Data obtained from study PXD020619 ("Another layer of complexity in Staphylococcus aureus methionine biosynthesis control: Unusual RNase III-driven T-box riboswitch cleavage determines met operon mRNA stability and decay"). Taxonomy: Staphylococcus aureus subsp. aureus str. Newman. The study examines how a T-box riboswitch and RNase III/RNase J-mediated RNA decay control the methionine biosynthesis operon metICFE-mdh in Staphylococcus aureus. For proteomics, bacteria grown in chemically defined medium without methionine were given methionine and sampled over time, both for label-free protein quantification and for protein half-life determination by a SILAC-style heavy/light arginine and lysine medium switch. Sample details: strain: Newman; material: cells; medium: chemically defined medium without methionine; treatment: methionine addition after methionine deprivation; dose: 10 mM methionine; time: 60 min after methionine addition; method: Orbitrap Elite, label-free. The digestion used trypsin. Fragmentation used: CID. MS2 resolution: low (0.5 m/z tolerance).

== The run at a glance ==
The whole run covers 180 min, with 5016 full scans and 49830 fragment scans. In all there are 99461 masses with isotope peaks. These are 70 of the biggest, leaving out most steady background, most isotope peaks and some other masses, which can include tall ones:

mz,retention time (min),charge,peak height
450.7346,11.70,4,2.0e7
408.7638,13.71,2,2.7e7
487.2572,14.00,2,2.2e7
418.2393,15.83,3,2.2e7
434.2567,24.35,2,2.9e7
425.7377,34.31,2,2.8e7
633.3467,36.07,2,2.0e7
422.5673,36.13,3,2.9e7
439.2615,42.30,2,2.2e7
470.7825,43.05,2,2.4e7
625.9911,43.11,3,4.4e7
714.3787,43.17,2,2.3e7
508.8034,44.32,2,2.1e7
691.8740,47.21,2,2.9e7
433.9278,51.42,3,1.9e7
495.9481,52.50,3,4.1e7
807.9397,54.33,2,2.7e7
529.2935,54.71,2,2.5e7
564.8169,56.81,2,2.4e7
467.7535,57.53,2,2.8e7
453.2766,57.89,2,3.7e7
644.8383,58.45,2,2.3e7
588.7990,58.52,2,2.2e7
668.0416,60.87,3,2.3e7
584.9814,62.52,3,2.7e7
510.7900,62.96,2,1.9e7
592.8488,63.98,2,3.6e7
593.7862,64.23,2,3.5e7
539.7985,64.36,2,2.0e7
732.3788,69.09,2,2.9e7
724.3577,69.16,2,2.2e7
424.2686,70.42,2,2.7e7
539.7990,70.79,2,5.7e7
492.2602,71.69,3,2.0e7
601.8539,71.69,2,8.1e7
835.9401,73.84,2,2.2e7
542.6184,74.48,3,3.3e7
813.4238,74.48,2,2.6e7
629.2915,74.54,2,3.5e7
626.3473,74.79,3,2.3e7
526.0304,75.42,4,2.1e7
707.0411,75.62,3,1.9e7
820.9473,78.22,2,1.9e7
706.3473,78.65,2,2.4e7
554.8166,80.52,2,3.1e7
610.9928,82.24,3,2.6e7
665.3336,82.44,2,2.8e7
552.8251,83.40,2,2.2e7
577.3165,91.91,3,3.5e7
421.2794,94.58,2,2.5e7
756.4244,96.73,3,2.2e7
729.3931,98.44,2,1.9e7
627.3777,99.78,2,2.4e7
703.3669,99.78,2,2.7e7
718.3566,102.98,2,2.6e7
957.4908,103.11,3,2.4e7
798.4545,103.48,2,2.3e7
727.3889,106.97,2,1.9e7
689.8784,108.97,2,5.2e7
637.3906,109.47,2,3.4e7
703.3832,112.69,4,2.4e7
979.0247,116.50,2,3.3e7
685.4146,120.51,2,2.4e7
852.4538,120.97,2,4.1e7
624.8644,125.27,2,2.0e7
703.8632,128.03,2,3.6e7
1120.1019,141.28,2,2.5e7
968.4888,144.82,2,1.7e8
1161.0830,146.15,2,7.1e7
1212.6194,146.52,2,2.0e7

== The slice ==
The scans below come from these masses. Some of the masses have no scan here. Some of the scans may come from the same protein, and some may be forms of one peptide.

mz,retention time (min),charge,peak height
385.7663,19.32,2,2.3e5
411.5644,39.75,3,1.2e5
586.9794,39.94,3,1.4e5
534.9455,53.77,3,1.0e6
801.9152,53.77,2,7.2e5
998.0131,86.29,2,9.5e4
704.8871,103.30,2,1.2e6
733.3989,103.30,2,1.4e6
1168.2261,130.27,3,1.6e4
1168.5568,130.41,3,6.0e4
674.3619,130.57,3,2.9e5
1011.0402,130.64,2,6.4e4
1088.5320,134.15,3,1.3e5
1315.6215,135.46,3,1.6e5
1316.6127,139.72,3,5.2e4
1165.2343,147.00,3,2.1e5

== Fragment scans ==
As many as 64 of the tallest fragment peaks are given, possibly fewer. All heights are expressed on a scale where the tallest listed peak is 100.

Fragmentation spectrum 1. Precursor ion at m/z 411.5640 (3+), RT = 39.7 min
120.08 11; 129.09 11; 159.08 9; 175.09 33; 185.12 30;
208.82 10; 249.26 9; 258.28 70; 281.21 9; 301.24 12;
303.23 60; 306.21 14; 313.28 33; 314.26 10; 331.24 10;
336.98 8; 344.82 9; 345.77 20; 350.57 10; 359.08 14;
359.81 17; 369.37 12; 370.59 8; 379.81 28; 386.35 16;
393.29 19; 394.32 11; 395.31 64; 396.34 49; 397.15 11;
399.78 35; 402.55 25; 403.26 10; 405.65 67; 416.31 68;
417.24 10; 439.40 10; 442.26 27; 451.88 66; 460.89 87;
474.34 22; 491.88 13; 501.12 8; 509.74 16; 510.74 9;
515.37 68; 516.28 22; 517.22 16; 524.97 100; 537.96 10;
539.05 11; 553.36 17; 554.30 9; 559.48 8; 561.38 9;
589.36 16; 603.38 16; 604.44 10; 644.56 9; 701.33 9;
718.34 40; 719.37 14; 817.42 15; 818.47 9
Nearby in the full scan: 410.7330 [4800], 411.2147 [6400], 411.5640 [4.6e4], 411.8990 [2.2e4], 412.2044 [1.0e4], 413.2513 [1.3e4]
Peak identities: 175.09 is y1 +R, 331.24 is y2 +R, 515.37 is y4 +IA, 258.28 is y4++, 644.56 is y5 +E, 303.23 is b2 +[Acetyl]-M[Oxidation]L, 589.36 is b5 +GKT, 718.34 is b6 +E, 359.81 is b6++, 416.31 is b7++ +I, 451.88 is b8++ +A, 313.28 is y2-H2O, 405.65 is p-H2O+++, 516.28 is y4 isotope, 719.37 is b6 isotope
Ranked matches:
1. [Acetyl]-M[Oxidation]LGKTEIARR (confidence 0.98)

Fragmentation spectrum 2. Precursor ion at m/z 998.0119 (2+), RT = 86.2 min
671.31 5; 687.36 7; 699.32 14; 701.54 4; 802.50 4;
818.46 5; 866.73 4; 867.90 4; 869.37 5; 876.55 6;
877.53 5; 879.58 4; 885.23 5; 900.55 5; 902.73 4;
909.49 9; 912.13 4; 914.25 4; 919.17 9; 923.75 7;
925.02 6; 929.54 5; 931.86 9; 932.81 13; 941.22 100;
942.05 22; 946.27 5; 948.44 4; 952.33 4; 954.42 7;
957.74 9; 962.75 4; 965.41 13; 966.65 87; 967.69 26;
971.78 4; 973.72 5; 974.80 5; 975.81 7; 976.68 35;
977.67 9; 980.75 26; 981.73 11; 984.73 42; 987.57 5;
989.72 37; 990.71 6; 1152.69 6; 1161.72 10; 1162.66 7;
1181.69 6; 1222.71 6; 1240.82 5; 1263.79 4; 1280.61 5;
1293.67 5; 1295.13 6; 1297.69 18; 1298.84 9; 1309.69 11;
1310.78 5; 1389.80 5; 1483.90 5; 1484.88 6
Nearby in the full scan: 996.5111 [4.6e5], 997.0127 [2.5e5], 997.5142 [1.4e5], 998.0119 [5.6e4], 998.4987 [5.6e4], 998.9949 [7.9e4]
Peak identities: none
Ranked matches: no reliable match

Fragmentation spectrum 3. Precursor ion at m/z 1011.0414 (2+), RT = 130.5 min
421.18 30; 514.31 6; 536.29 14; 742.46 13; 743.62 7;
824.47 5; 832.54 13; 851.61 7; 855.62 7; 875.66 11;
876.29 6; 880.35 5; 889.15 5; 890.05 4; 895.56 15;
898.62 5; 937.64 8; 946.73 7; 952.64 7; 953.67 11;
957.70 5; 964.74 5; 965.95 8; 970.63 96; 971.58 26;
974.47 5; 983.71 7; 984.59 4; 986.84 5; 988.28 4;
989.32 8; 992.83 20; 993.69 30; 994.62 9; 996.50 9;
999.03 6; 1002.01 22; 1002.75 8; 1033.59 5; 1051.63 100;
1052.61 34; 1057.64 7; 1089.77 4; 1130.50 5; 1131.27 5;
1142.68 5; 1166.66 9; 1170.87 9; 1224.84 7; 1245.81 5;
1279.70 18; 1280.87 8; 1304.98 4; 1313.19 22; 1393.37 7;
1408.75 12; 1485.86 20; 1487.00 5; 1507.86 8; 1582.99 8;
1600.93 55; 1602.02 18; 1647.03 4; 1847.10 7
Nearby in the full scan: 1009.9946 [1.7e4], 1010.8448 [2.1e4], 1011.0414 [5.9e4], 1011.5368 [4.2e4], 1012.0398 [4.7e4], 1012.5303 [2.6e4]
Peak identities: 421.18 is y3 +FVR, 536.29 is y4 +D, 851.61 is y7 +SVE, 1051.63 is y9 +SL, 1166.66 is y10 +D, 1279.70 is y11 +L, 1408.75 is y12 +E, 1507.86 is y13 +V, 832.54 is y14++ +R, 889.15 is y15++ +I, 937.64 is y16++ +P, 514.31 is b4, 742.46 is b6 +VE, 855.62 is b7 +L, 970.63 is b8 +D, 1057.64 is b9 +S, 1170.87 is b10 +L, 1485.86 is b13 +SVE, 1600.93 is b14 +D, 1847.10 is b16 +FV, 1033.59 is y9-H2O, 1647.03 is y14-NH3, 952.64 is b8-H2O, 953.67 is b8-NH3, 1582.99 is b14-H2O, 1142.68 is a10, 1002.01 is p-H2O++, 743.62 is b6 isotope, 971.58 is b8 isotope, 1052.61 is y9 isotope, 1280.87 is y11 isotope, 1487.00 is b13 isotope, 1602.02 is b14 isotope
Ranked matches:
1. FPIRVELDSLSVEDFVR (confidence 0.99)

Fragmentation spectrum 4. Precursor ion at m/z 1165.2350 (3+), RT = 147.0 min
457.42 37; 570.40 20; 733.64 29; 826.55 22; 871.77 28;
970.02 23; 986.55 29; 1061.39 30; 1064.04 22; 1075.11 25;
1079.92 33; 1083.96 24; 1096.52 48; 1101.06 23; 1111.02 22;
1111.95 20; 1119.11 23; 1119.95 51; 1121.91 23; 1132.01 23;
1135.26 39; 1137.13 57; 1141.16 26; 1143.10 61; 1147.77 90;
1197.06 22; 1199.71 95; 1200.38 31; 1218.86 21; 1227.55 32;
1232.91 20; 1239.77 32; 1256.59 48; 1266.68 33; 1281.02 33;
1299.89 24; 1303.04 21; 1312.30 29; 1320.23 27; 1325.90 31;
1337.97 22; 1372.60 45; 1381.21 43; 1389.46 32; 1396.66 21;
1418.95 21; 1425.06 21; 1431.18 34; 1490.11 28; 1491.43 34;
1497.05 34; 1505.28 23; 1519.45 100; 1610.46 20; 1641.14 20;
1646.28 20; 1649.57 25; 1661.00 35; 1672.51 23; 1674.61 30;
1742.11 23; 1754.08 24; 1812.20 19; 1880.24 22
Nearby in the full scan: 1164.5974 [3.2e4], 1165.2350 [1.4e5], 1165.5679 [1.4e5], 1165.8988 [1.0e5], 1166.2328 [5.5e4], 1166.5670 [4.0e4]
Peak identities: 457.42 is y4, 570.40 is y5 +I, 733.64 is y6 +Y, 1119.95 is y20++, 1299.89 is y23++ +SLC[Carbamidomethyl], 1143.10 is b20++, 1281.02 is b22++ +IY, 1337.97 is b23++ +I, 1381.21 is b24++ +S, 1519.45 is b26++ +YI, 1674.61 is b29++ +PNV, 1096.52 is y9 or b9, 1199.71 is y21++ or b21++, 1256.59 is b10 or y22++
Ranked matches:
1. FNC[Carbamidomethyl]PEFTSLC[Carbamidomethyl]PITGQ[Deamidated]PDFATIYISYIPNVK (confidence 0.40)

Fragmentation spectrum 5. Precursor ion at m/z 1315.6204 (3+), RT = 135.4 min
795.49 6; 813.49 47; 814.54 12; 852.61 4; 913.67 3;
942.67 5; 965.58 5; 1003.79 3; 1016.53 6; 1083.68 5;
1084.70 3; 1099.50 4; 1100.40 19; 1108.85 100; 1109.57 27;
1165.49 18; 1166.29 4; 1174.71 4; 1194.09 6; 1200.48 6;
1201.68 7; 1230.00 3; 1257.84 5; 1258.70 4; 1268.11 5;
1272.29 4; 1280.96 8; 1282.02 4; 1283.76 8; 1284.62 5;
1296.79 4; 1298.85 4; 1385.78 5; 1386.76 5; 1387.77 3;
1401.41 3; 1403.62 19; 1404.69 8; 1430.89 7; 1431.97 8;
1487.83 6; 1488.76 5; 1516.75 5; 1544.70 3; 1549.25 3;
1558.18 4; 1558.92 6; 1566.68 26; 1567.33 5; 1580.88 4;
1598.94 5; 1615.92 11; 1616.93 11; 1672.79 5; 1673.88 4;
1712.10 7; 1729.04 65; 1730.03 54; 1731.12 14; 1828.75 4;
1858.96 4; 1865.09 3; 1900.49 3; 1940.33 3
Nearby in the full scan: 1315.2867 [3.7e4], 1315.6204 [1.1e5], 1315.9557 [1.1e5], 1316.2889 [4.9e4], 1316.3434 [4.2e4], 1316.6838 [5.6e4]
Peak identities: 813.49 is y7, 942.67 is y8 +E, 1558.92 is y13, 1858.96 is y16 +GQN[Deamidated], 1108.85 is y19++ +PNF, 1165.49 is y20++ +I, 1431.97 is y26++, 1083.68 is b10, 1283.76 is b12 +SL, 1430.89 is b13 +F, 1487.83 is b14 +G, 1615.92 is b16 +GA, 1729.04 is b17 +I, 913.67 is b18++ +P, 1194.09 is b23++, 1566.68 is b29++, 795.49 is y7-H2O, 1598.94 is b16-NH3, 1100.40 is y19-H2O++ or y19-NH3++, 814.54 is y7 isotope, 1084.70 is b10 isotope, 1284.62 is b12 isotope, 1488.76 is b14 isotope, 1616.93 is b16 isotope, 1730.03 is b17 isotope
Ranked matches:
1. KASQTNNPLESLFGGAIPNFGQN[Deamidated]NEDEEEPPTEEIK (confidence 0.35)
2. KASQTNNPLESLFGGAIPNFGQ[Deamidated]NNEDEEEPPTEEIK (confidence 0.30)
3. KASQTNNPLESLFGGAIPN[Deamidated]FGQNNEDEEEPPTEEIK (confidence 0.10)
4. KASQTNNPLESLFGGAIPNFGQNN[Deamidated]EDEEEPPTEEIK (confidence 0.05)

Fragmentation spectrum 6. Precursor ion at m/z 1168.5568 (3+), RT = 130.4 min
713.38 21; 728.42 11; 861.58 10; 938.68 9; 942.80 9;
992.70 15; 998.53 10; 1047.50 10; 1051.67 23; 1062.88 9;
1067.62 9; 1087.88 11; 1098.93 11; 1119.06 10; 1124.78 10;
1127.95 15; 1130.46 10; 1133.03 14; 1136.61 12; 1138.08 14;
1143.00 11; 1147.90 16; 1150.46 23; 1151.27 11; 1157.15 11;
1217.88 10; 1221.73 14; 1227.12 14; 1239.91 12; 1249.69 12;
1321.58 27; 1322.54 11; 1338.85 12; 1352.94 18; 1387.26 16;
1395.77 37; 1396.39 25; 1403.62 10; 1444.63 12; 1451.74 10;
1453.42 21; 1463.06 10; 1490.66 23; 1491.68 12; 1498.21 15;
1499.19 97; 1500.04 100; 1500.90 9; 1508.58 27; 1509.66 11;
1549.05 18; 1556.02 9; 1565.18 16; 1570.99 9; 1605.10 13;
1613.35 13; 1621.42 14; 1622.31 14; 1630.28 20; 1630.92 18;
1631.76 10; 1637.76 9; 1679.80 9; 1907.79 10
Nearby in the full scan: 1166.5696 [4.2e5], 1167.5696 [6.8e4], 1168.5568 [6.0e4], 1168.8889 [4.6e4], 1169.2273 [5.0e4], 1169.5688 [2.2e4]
Peak identities: 861.58 is y7, 992.70 is y8 +M, 1249.69 is y10 +QE, 1637.76 is y13 +Q[Deamidated]QM, 1133.03 is y19++, 1227.12 is y21++ +GM, 1395.77 is y25++, 713.38 is b6, 938.68 is b9 +PGA, 1051.67 is b10 +L, 1239.91 is b12 +GM, 1352.94 is b13 +L, 998.53 is b19++, 1062.88 is b20++ +Q, 1565.18 is b28++, 1630.92 is b29++ +M, 1490.66 is y12-H2O, 1221.73 is b12-H2O, 1500.04 is b27-H2O++, 1444.63 is b26++ or y26-H2O++, 1508.58 is y12 or b27++, 1491.68 is y12-H2O isotope
Ranked matches:
1. IKVEQDPGALGMLGTNQNQ[Deamidated]QMQEMMNQLMPK (confidence 0.30)
2. IKVEQDPGALGMLGTN[Deamidated]QNQQMQEMMNQLMPK (confidence 0.30)
3. IKVEQDPGALGMLGTNQ[Deamidated]NQQMQEMMNQLMPK (confidence 0.15)
4. IKVEQDPGALGMLGTNQN[Deamidated]QQMQEMMNQLMPK (confidence 0.10)

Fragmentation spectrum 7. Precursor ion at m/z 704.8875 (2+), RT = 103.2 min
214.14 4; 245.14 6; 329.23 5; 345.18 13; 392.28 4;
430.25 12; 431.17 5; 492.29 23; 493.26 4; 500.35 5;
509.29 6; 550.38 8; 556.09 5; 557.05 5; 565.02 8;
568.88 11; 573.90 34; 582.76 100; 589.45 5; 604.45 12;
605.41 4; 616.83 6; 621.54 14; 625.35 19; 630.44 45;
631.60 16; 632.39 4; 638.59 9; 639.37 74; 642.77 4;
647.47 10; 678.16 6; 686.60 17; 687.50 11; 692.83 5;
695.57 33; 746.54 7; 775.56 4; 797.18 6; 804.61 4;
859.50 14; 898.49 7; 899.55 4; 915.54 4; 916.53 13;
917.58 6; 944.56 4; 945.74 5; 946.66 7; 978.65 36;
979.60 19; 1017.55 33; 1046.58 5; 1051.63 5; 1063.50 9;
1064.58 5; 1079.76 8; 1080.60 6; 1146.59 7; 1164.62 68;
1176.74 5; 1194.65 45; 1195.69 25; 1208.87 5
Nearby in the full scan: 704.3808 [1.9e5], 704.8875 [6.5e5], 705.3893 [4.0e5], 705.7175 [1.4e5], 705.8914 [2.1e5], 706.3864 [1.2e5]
Peak identities: 245.14 is y2 +IL, 392.28 is y3 +F, 550.38 is y5 +SA, 1208.87 is y11, 746.54 is b7, 859.50 is b8 +L, 430.25 is b8++, 946.66 is b9 +S, 1017.55 is b10 +A, 1164.62 is b11 +F, 582.76 is b11++, 639.37 is b12++ +I, 1146.59 is b11-H2O, 695.57 is p-H2O++
Ranked matches:
1. SISTNKDLSAFIL (confidence 0.99)

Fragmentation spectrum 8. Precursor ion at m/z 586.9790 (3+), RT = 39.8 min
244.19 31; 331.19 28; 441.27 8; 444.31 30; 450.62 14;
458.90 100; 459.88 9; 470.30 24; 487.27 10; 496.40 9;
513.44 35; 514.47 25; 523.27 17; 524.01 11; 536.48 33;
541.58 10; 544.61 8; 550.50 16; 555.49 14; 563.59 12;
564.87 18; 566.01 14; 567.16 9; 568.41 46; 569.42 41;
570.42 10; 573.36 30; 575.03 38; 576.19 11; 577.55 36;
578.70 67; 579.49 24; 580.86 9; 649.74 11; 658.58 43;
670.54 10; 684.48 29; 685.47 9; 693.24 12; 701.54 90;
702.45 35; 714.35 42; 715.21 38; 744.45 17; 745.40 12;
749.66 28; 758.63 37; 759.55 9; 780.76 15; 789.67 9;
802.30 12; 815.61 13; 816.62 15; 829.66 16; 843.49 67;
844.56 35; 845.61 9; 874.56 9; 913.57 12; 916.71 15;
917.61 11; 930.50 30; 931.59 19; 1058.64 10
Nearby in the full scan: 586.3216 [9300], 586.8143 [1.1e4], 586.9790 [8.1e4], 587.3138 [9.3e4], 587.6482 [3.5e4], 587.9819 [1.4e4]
Peak identities: 331.19 is y3 +SPK, 444.31 is y4 +I, 573.36 is y5 +E, 701.54 is y6 +Q, 458.90 is y8++ +SK, 523.27 is y9++ +E, 470.30 is b4, 714.35 is b6 +DE, 843.49 is b7 +E, 930.50 is b8 +S, 1058.64 is b9 +K, 658.58 is b11++ +QE, 244.19 is y2 or b2, 758.63 is y13++ or b13++, 702.45 is y6 isotope, 844.56 is b7 isotope, 931.59 is b8 isotope
Ranked matches:
1. RSLLDEESKQEISPK (confidence 0.99)

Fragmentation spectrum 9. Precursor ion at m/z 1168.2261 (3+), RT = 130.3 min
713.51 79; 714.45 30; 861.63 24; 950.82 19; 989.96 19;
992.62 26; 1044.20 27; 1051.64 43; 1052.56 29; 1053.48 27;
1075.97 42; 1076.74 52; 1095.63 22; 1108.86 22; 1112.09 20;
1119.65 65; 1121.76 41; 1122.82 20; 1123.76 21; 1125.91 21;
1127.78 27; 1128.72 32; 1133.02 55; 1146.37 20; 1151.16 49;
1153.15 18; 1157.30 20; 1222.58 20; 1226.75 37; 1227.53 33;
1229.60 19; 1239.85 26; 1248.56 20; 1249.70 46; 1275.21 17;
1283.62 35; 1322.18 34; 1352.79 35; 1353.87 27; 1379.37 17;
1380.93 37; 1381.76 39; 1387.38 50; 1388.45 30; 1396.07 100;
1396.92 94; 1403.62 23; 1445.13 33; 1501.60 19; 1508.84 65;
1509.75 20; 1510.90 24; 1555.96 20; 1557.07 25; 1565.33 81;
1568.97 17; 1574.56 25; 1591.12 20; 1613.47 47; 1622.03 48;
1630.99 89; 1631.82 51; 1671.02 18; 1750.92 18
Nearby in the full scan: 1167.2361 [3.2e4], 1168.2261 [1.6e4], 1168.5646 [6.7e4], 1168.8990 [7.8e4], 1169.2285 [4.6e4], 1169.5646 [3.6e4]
Peak identities: 861.63 is y7, 992.62 is y8 +M, 1121.76 is y9 +E, 1249.70 is y10 +Q, 1508.84 is y12 +QM, 1750.92 is y14 +NQ, 1075.97 is y18++, 1133.02 is y19++ +L, 1226.75 is y21++ +GM, 1396.07 is y25++, 713.51 is b6, 1051.64 is b10, 1108.86 is b11 +G, 1239.85 is b12 +M, 1352.79 is b13 +L, 1510.90 is b15 +GT, 1127.78 is b21++, 1387.38 is b25++, 1123.76 is y19-H2O++, 1555.96 is b28-H2O++, 714.45 is b6 isotope, 1052.56 is b10 isotope, 1122.82 is y9 isotope, 1353.87 is b13 isotope, 1509.75 is y12 isotope
Ranked matches:
1. IKVEQDPGALGMLGTNQNQQMQEMMNQLMPK (confidence 0.99)

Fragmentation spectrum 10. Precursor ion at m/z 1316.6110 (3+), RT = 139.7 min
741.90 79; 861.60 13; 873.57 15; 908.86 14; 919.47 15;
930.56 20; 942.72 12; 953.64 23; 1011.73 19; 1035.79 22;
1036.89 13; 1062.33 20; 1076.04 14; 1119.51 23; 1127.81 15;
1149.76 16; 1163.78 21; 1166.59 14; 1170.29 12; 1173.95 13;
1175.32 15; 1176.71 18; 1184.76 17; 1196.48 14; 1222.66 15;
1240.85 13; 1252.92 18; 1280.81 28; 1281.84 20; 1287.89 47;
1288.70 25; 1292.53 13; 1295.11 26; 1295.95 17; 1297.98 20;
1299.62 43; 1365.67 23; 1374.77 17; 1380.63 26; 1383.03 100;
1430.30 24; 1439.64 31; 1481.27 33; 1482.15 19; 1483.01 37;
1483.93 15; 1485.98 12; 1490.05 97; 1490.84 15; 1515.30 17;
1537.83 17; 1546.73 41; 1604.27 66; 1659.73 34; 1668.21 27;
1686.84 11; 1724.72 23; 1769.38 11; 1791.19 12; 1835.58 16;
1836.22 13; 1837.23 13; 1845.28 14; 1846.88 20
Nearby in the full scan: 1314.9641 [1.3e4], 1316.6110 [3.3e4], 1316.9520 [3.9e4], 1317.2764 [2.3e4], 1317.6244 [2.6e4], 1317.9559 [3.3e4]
Peak identities: 1163.78 is y10, 1483.01 is y12 +YR, 741.90 is y12++, 1011.73 is y16++, 1062.33 is y17++ +T, 1240.85 is y20++ +QDN, 1383.03 is y23++ +LGN, 1439.64 is y24++ +L, 1490.05 is y25++ +T, 1546.73 is y26++ +I, 1668.21 is y28++ +QD, 1724.72 is y29++ +L, 1184.76 is b10, 953.64 is b8-NH3, 1280.81 is b11-NH3, 1835.58 is b31-H2O++, 1297.98 is y21++ or b11, 1281.84 is b11-NH3 isotope, 1483.93 is y12 isotope
Ranked matches:
1. QQDELQDITLLGNQDNTYNFDYRPDVLESFDNK (confidence 0.90)

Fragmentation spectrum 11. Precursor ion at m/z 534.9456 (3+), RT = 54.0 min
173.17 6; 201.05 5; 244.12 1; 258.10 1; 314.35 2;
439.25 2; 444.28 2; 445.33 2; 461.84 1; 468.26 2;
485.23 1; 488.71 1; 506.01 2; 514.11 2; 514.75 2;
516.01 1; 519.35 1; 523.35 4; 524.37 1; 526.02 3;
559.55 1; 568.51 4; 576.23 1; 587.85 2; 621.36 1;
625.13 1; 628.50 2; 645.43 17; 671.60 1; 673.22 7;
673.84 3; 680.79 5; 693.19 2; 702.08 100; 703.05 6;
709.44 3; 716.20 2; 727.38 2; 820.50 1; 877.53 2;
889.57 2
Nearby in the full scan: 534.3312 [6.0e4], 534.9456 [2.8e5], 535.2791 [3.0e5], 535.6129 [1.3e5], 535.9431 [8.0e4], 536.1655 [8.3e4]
Peak identities: 523.35 is y9++, 587.85 is y10++ +E, 645.43 is y11++ +D, 702.08 is y12++ +L, 201.05 is b2 +SL, 680.79 is b12++, 173.17 is a2
Ranked matches:
1. SLLDEESKQEISPK (confidence 0.99)

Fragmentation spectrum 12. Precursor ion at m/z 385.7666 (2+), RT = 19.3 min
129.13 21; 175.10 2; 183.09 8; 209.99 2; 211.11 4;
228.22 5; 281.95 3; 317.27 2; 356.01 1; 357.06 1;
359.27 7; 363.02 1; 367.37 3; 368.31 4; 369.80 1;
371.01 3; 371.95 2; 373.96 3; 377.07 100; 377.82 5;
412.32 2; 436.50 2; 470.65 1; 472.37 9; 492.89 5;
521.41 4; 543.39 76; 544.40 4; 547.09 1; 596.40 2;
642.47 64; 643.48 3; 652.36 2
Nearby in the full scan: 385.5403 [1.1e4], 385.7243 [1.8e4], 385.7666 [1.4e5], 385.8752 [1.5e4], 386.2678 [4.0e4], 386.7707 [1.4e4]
Peak identities: 175.10 is y1 +R, 359.27 is y3 +AL, 472.37 is y4 +I, 543.39 is y5 +A, 642.47 is y6 +V, 228.22 is b2 +KV, 412.32 is b4 +AI, 596.40 is b6 +AL, 211.11 is b2-NH3, 377.07 is p-H2O++, 544.40 is y5 isotope, 643.48 is y6 isotope
Ranked matches:
1. KVAIALR (confidence 0.99)

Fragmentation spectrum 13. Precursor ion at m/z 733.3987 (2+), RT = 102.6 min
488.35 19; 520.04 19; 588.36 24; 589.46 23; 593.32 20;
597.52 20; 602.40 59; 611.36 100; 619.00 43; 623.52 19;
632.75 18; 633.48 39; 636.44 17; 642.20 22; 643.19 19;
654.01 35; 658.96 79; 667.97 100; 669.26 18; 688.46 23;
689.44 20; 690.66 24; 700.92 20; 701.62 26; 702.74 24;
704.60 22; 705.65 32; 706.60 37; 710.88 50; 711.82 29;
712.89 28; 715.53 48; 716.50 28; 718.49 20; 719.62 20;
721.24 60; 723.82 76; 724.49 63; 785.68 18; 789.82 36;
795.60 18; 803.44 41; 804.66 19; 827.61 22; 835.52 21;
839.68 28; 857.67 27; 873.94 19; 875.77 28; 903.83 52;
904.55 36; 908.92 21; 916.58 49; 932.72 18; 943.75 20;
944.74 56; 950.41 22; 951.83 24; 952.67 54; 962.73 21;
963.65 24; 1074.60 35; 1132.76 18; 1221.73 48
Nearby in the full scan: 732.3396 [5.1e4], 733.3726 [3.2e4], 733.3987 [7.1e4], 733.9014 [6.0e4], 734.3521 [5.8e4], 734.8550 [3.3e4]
Against scan 7, the neutral mass is about 57.02 Da heavier. Shifted by that mass: that scan's b7 to 803.44, b8 to 916.58, b10 to 1074.60, b11 to 1221.73.
Peak identities: 963.65 is y8, 633.48 is y11++ +STN, 688.46 is b6, 803.44 is b7 +D, 916.58 is b8 +L, 1074.60 is b10 +SA, 1221.73 is b11 +F, 724.49 is p-H2O++
Ranked matches:
1. SISTNK[Carbamidomethyl]DLSAFIL (confidence 0.50)
2. SISTNKD[Carbamidomethyl]LSAFIL (confidence 0.15)
3. [Carbamidomethyl]-SISTNKDLSAFIL (confidence 0.05)

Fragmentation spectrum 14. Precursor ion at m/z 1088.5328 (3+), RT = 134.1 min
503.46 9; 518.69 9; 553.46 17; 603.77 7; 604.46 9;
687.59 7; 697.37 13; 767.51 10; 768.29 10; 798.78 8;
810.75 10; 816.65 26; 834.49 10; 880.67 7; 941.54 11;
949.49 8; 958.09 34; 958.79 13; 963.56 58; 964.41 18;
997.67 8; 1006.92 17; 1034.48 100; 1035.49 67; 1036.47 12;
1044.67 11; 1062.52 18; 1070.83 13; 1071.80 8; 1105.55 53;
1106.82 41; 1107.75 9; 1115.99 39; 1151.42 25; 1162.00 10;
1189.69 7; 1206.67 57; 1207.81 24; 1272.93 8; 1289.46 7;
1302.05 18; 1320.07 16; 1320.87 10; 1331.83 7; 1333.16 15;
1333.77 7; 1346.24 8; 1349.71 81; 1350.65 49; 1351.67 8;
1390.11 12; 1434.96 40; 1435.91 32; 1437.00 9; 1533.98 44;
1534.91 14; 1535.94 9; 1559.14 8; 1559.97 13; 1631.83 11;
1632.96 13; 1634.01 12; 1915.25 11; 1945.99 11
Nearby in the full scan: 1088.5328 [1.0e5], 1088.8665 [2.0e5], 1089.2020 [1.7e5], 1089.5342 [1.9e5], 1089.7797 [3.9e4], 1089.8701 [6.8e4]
Peak identities: 503.46 is y4, 880.67 is y7 +YVD, 1105.55 is y9 +PQ, 553.46 is y9++, 1206.67 is y10 +T, 603.77 is y10++, 1320.07 is y11 +I, 1434.96 is y12 +D, 1533.98 is y13 +V, 767.51 is y13++, 1632.96 is y14 +V, 1915.25 is y17 +PNA, 958.09 is y17++, 1115.99 is y20++ +PSM, 1151.42 is y21++ +A, 1289.46 is y23++ +FE, 1333.16 is y24++ +S, 1559.14 is y28++, 687.59 is b6, 834.49 is b7 +F, 963.56 is b8 +E, 1034.48 is b9 +A, 1349.71 is b12 +PSM, 1631.83 is b15 +PNA, 816.65 is b15++, 1189.69 is y10-NH3, 1106.82 is y20-H2O++, 1331.83 is b12-H2O, 964.41 is b8 isotope, 1035.49 is b9 isotope, 1207.81 is y10 isotope, 1350.65 is b12 isotope, 1435.91 is y12 isotope, 1534.91 is y13 isotope, 1634.01 is y14 isotope
Ranked matches:
1. M[Oxidation]LED[Dehydrated]LSFEAPSMPNAVVDITPQYVDDKLK (confidence 0.35)
2. M[Oxidation]LE[Dehydrated]DLSFEAPSMPNAVVDITPQYVDDKLK (confidence 0.35)
3. M[Oxidation]LEDLS[Dehydrated]FEAPSMPNAVVDITPQYVDDKLK (confidence 0.10)
4. M[Oxidation]LEDLSFE[Dehydrated]APSMPNAVVDITPQYVDDKLK (confidence 0.05)

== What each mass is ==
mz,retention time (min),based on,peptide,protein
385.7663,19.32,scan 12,KVAIALR,hslU
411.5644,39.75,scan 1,[Acetyl]-M[Oxidation]LGKTEIARR,a variant or close relative of hslU
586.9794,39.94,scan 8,RSLLDEESKQEISPK,hslU
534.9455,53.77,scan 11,SLLDEESKQEISPK,hslU
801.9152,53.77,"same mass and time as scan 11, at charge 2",SLLDEESKQEISPK,hslU
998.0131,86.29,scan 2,unlabelled,-
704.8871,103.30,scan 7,SISTNKDLSAFIL,hslU
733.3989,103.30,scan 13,SISTNK[Carbamidomethyl]DLSAFIL (uncertain),"hslU, if the peptide is right"
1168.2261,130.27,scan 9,IKVEQDPGALGMLGTNQNQQMQEMMNQLMPK,hslU
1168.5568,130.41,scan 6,IKVEQDPGALGMLGTNQNQ[Deamidated]QMQEMMNQLMPK (site uncertain),hslU
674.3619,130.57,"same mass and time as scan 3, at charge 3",FPIRVELDSLSVEDFVR,hslU
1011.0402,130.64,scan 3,FPIRVELDSLSVEDFVR,hslU
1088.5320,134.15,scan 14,M[Oxidation]LED[Dehydrated]LSFEAPSMPNAVVDITPQYVDDKLK (site uncertain),hslU
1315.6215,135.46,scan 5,KASQTNNPLESLFGGAIPNFGQN[Deamidated]NEDEEEPPTEEIK (only a guess),"hslU, if the peptide is right"
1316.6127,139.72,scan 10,QQDELQDITLLGNQDNTYNFDYRPDVLESFDNK,queF
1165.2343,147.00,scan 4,FNC[Carbamidomethyl]PEFTSLC[Carbamidomethyl]PITGQ[Deamidated]PDFATIYISYIPNVK (only a guess),"queF, if the peptide is right"

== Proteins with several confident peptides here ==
- Scans 1, 3, 6, 7, 8, 9, 11, 12 and 14: 8 peptides of ATP-dependent protease ATPase subunit HslU (hslU, A6QGF4) or of its close relatives. Scans 5 and 13 may belong here too.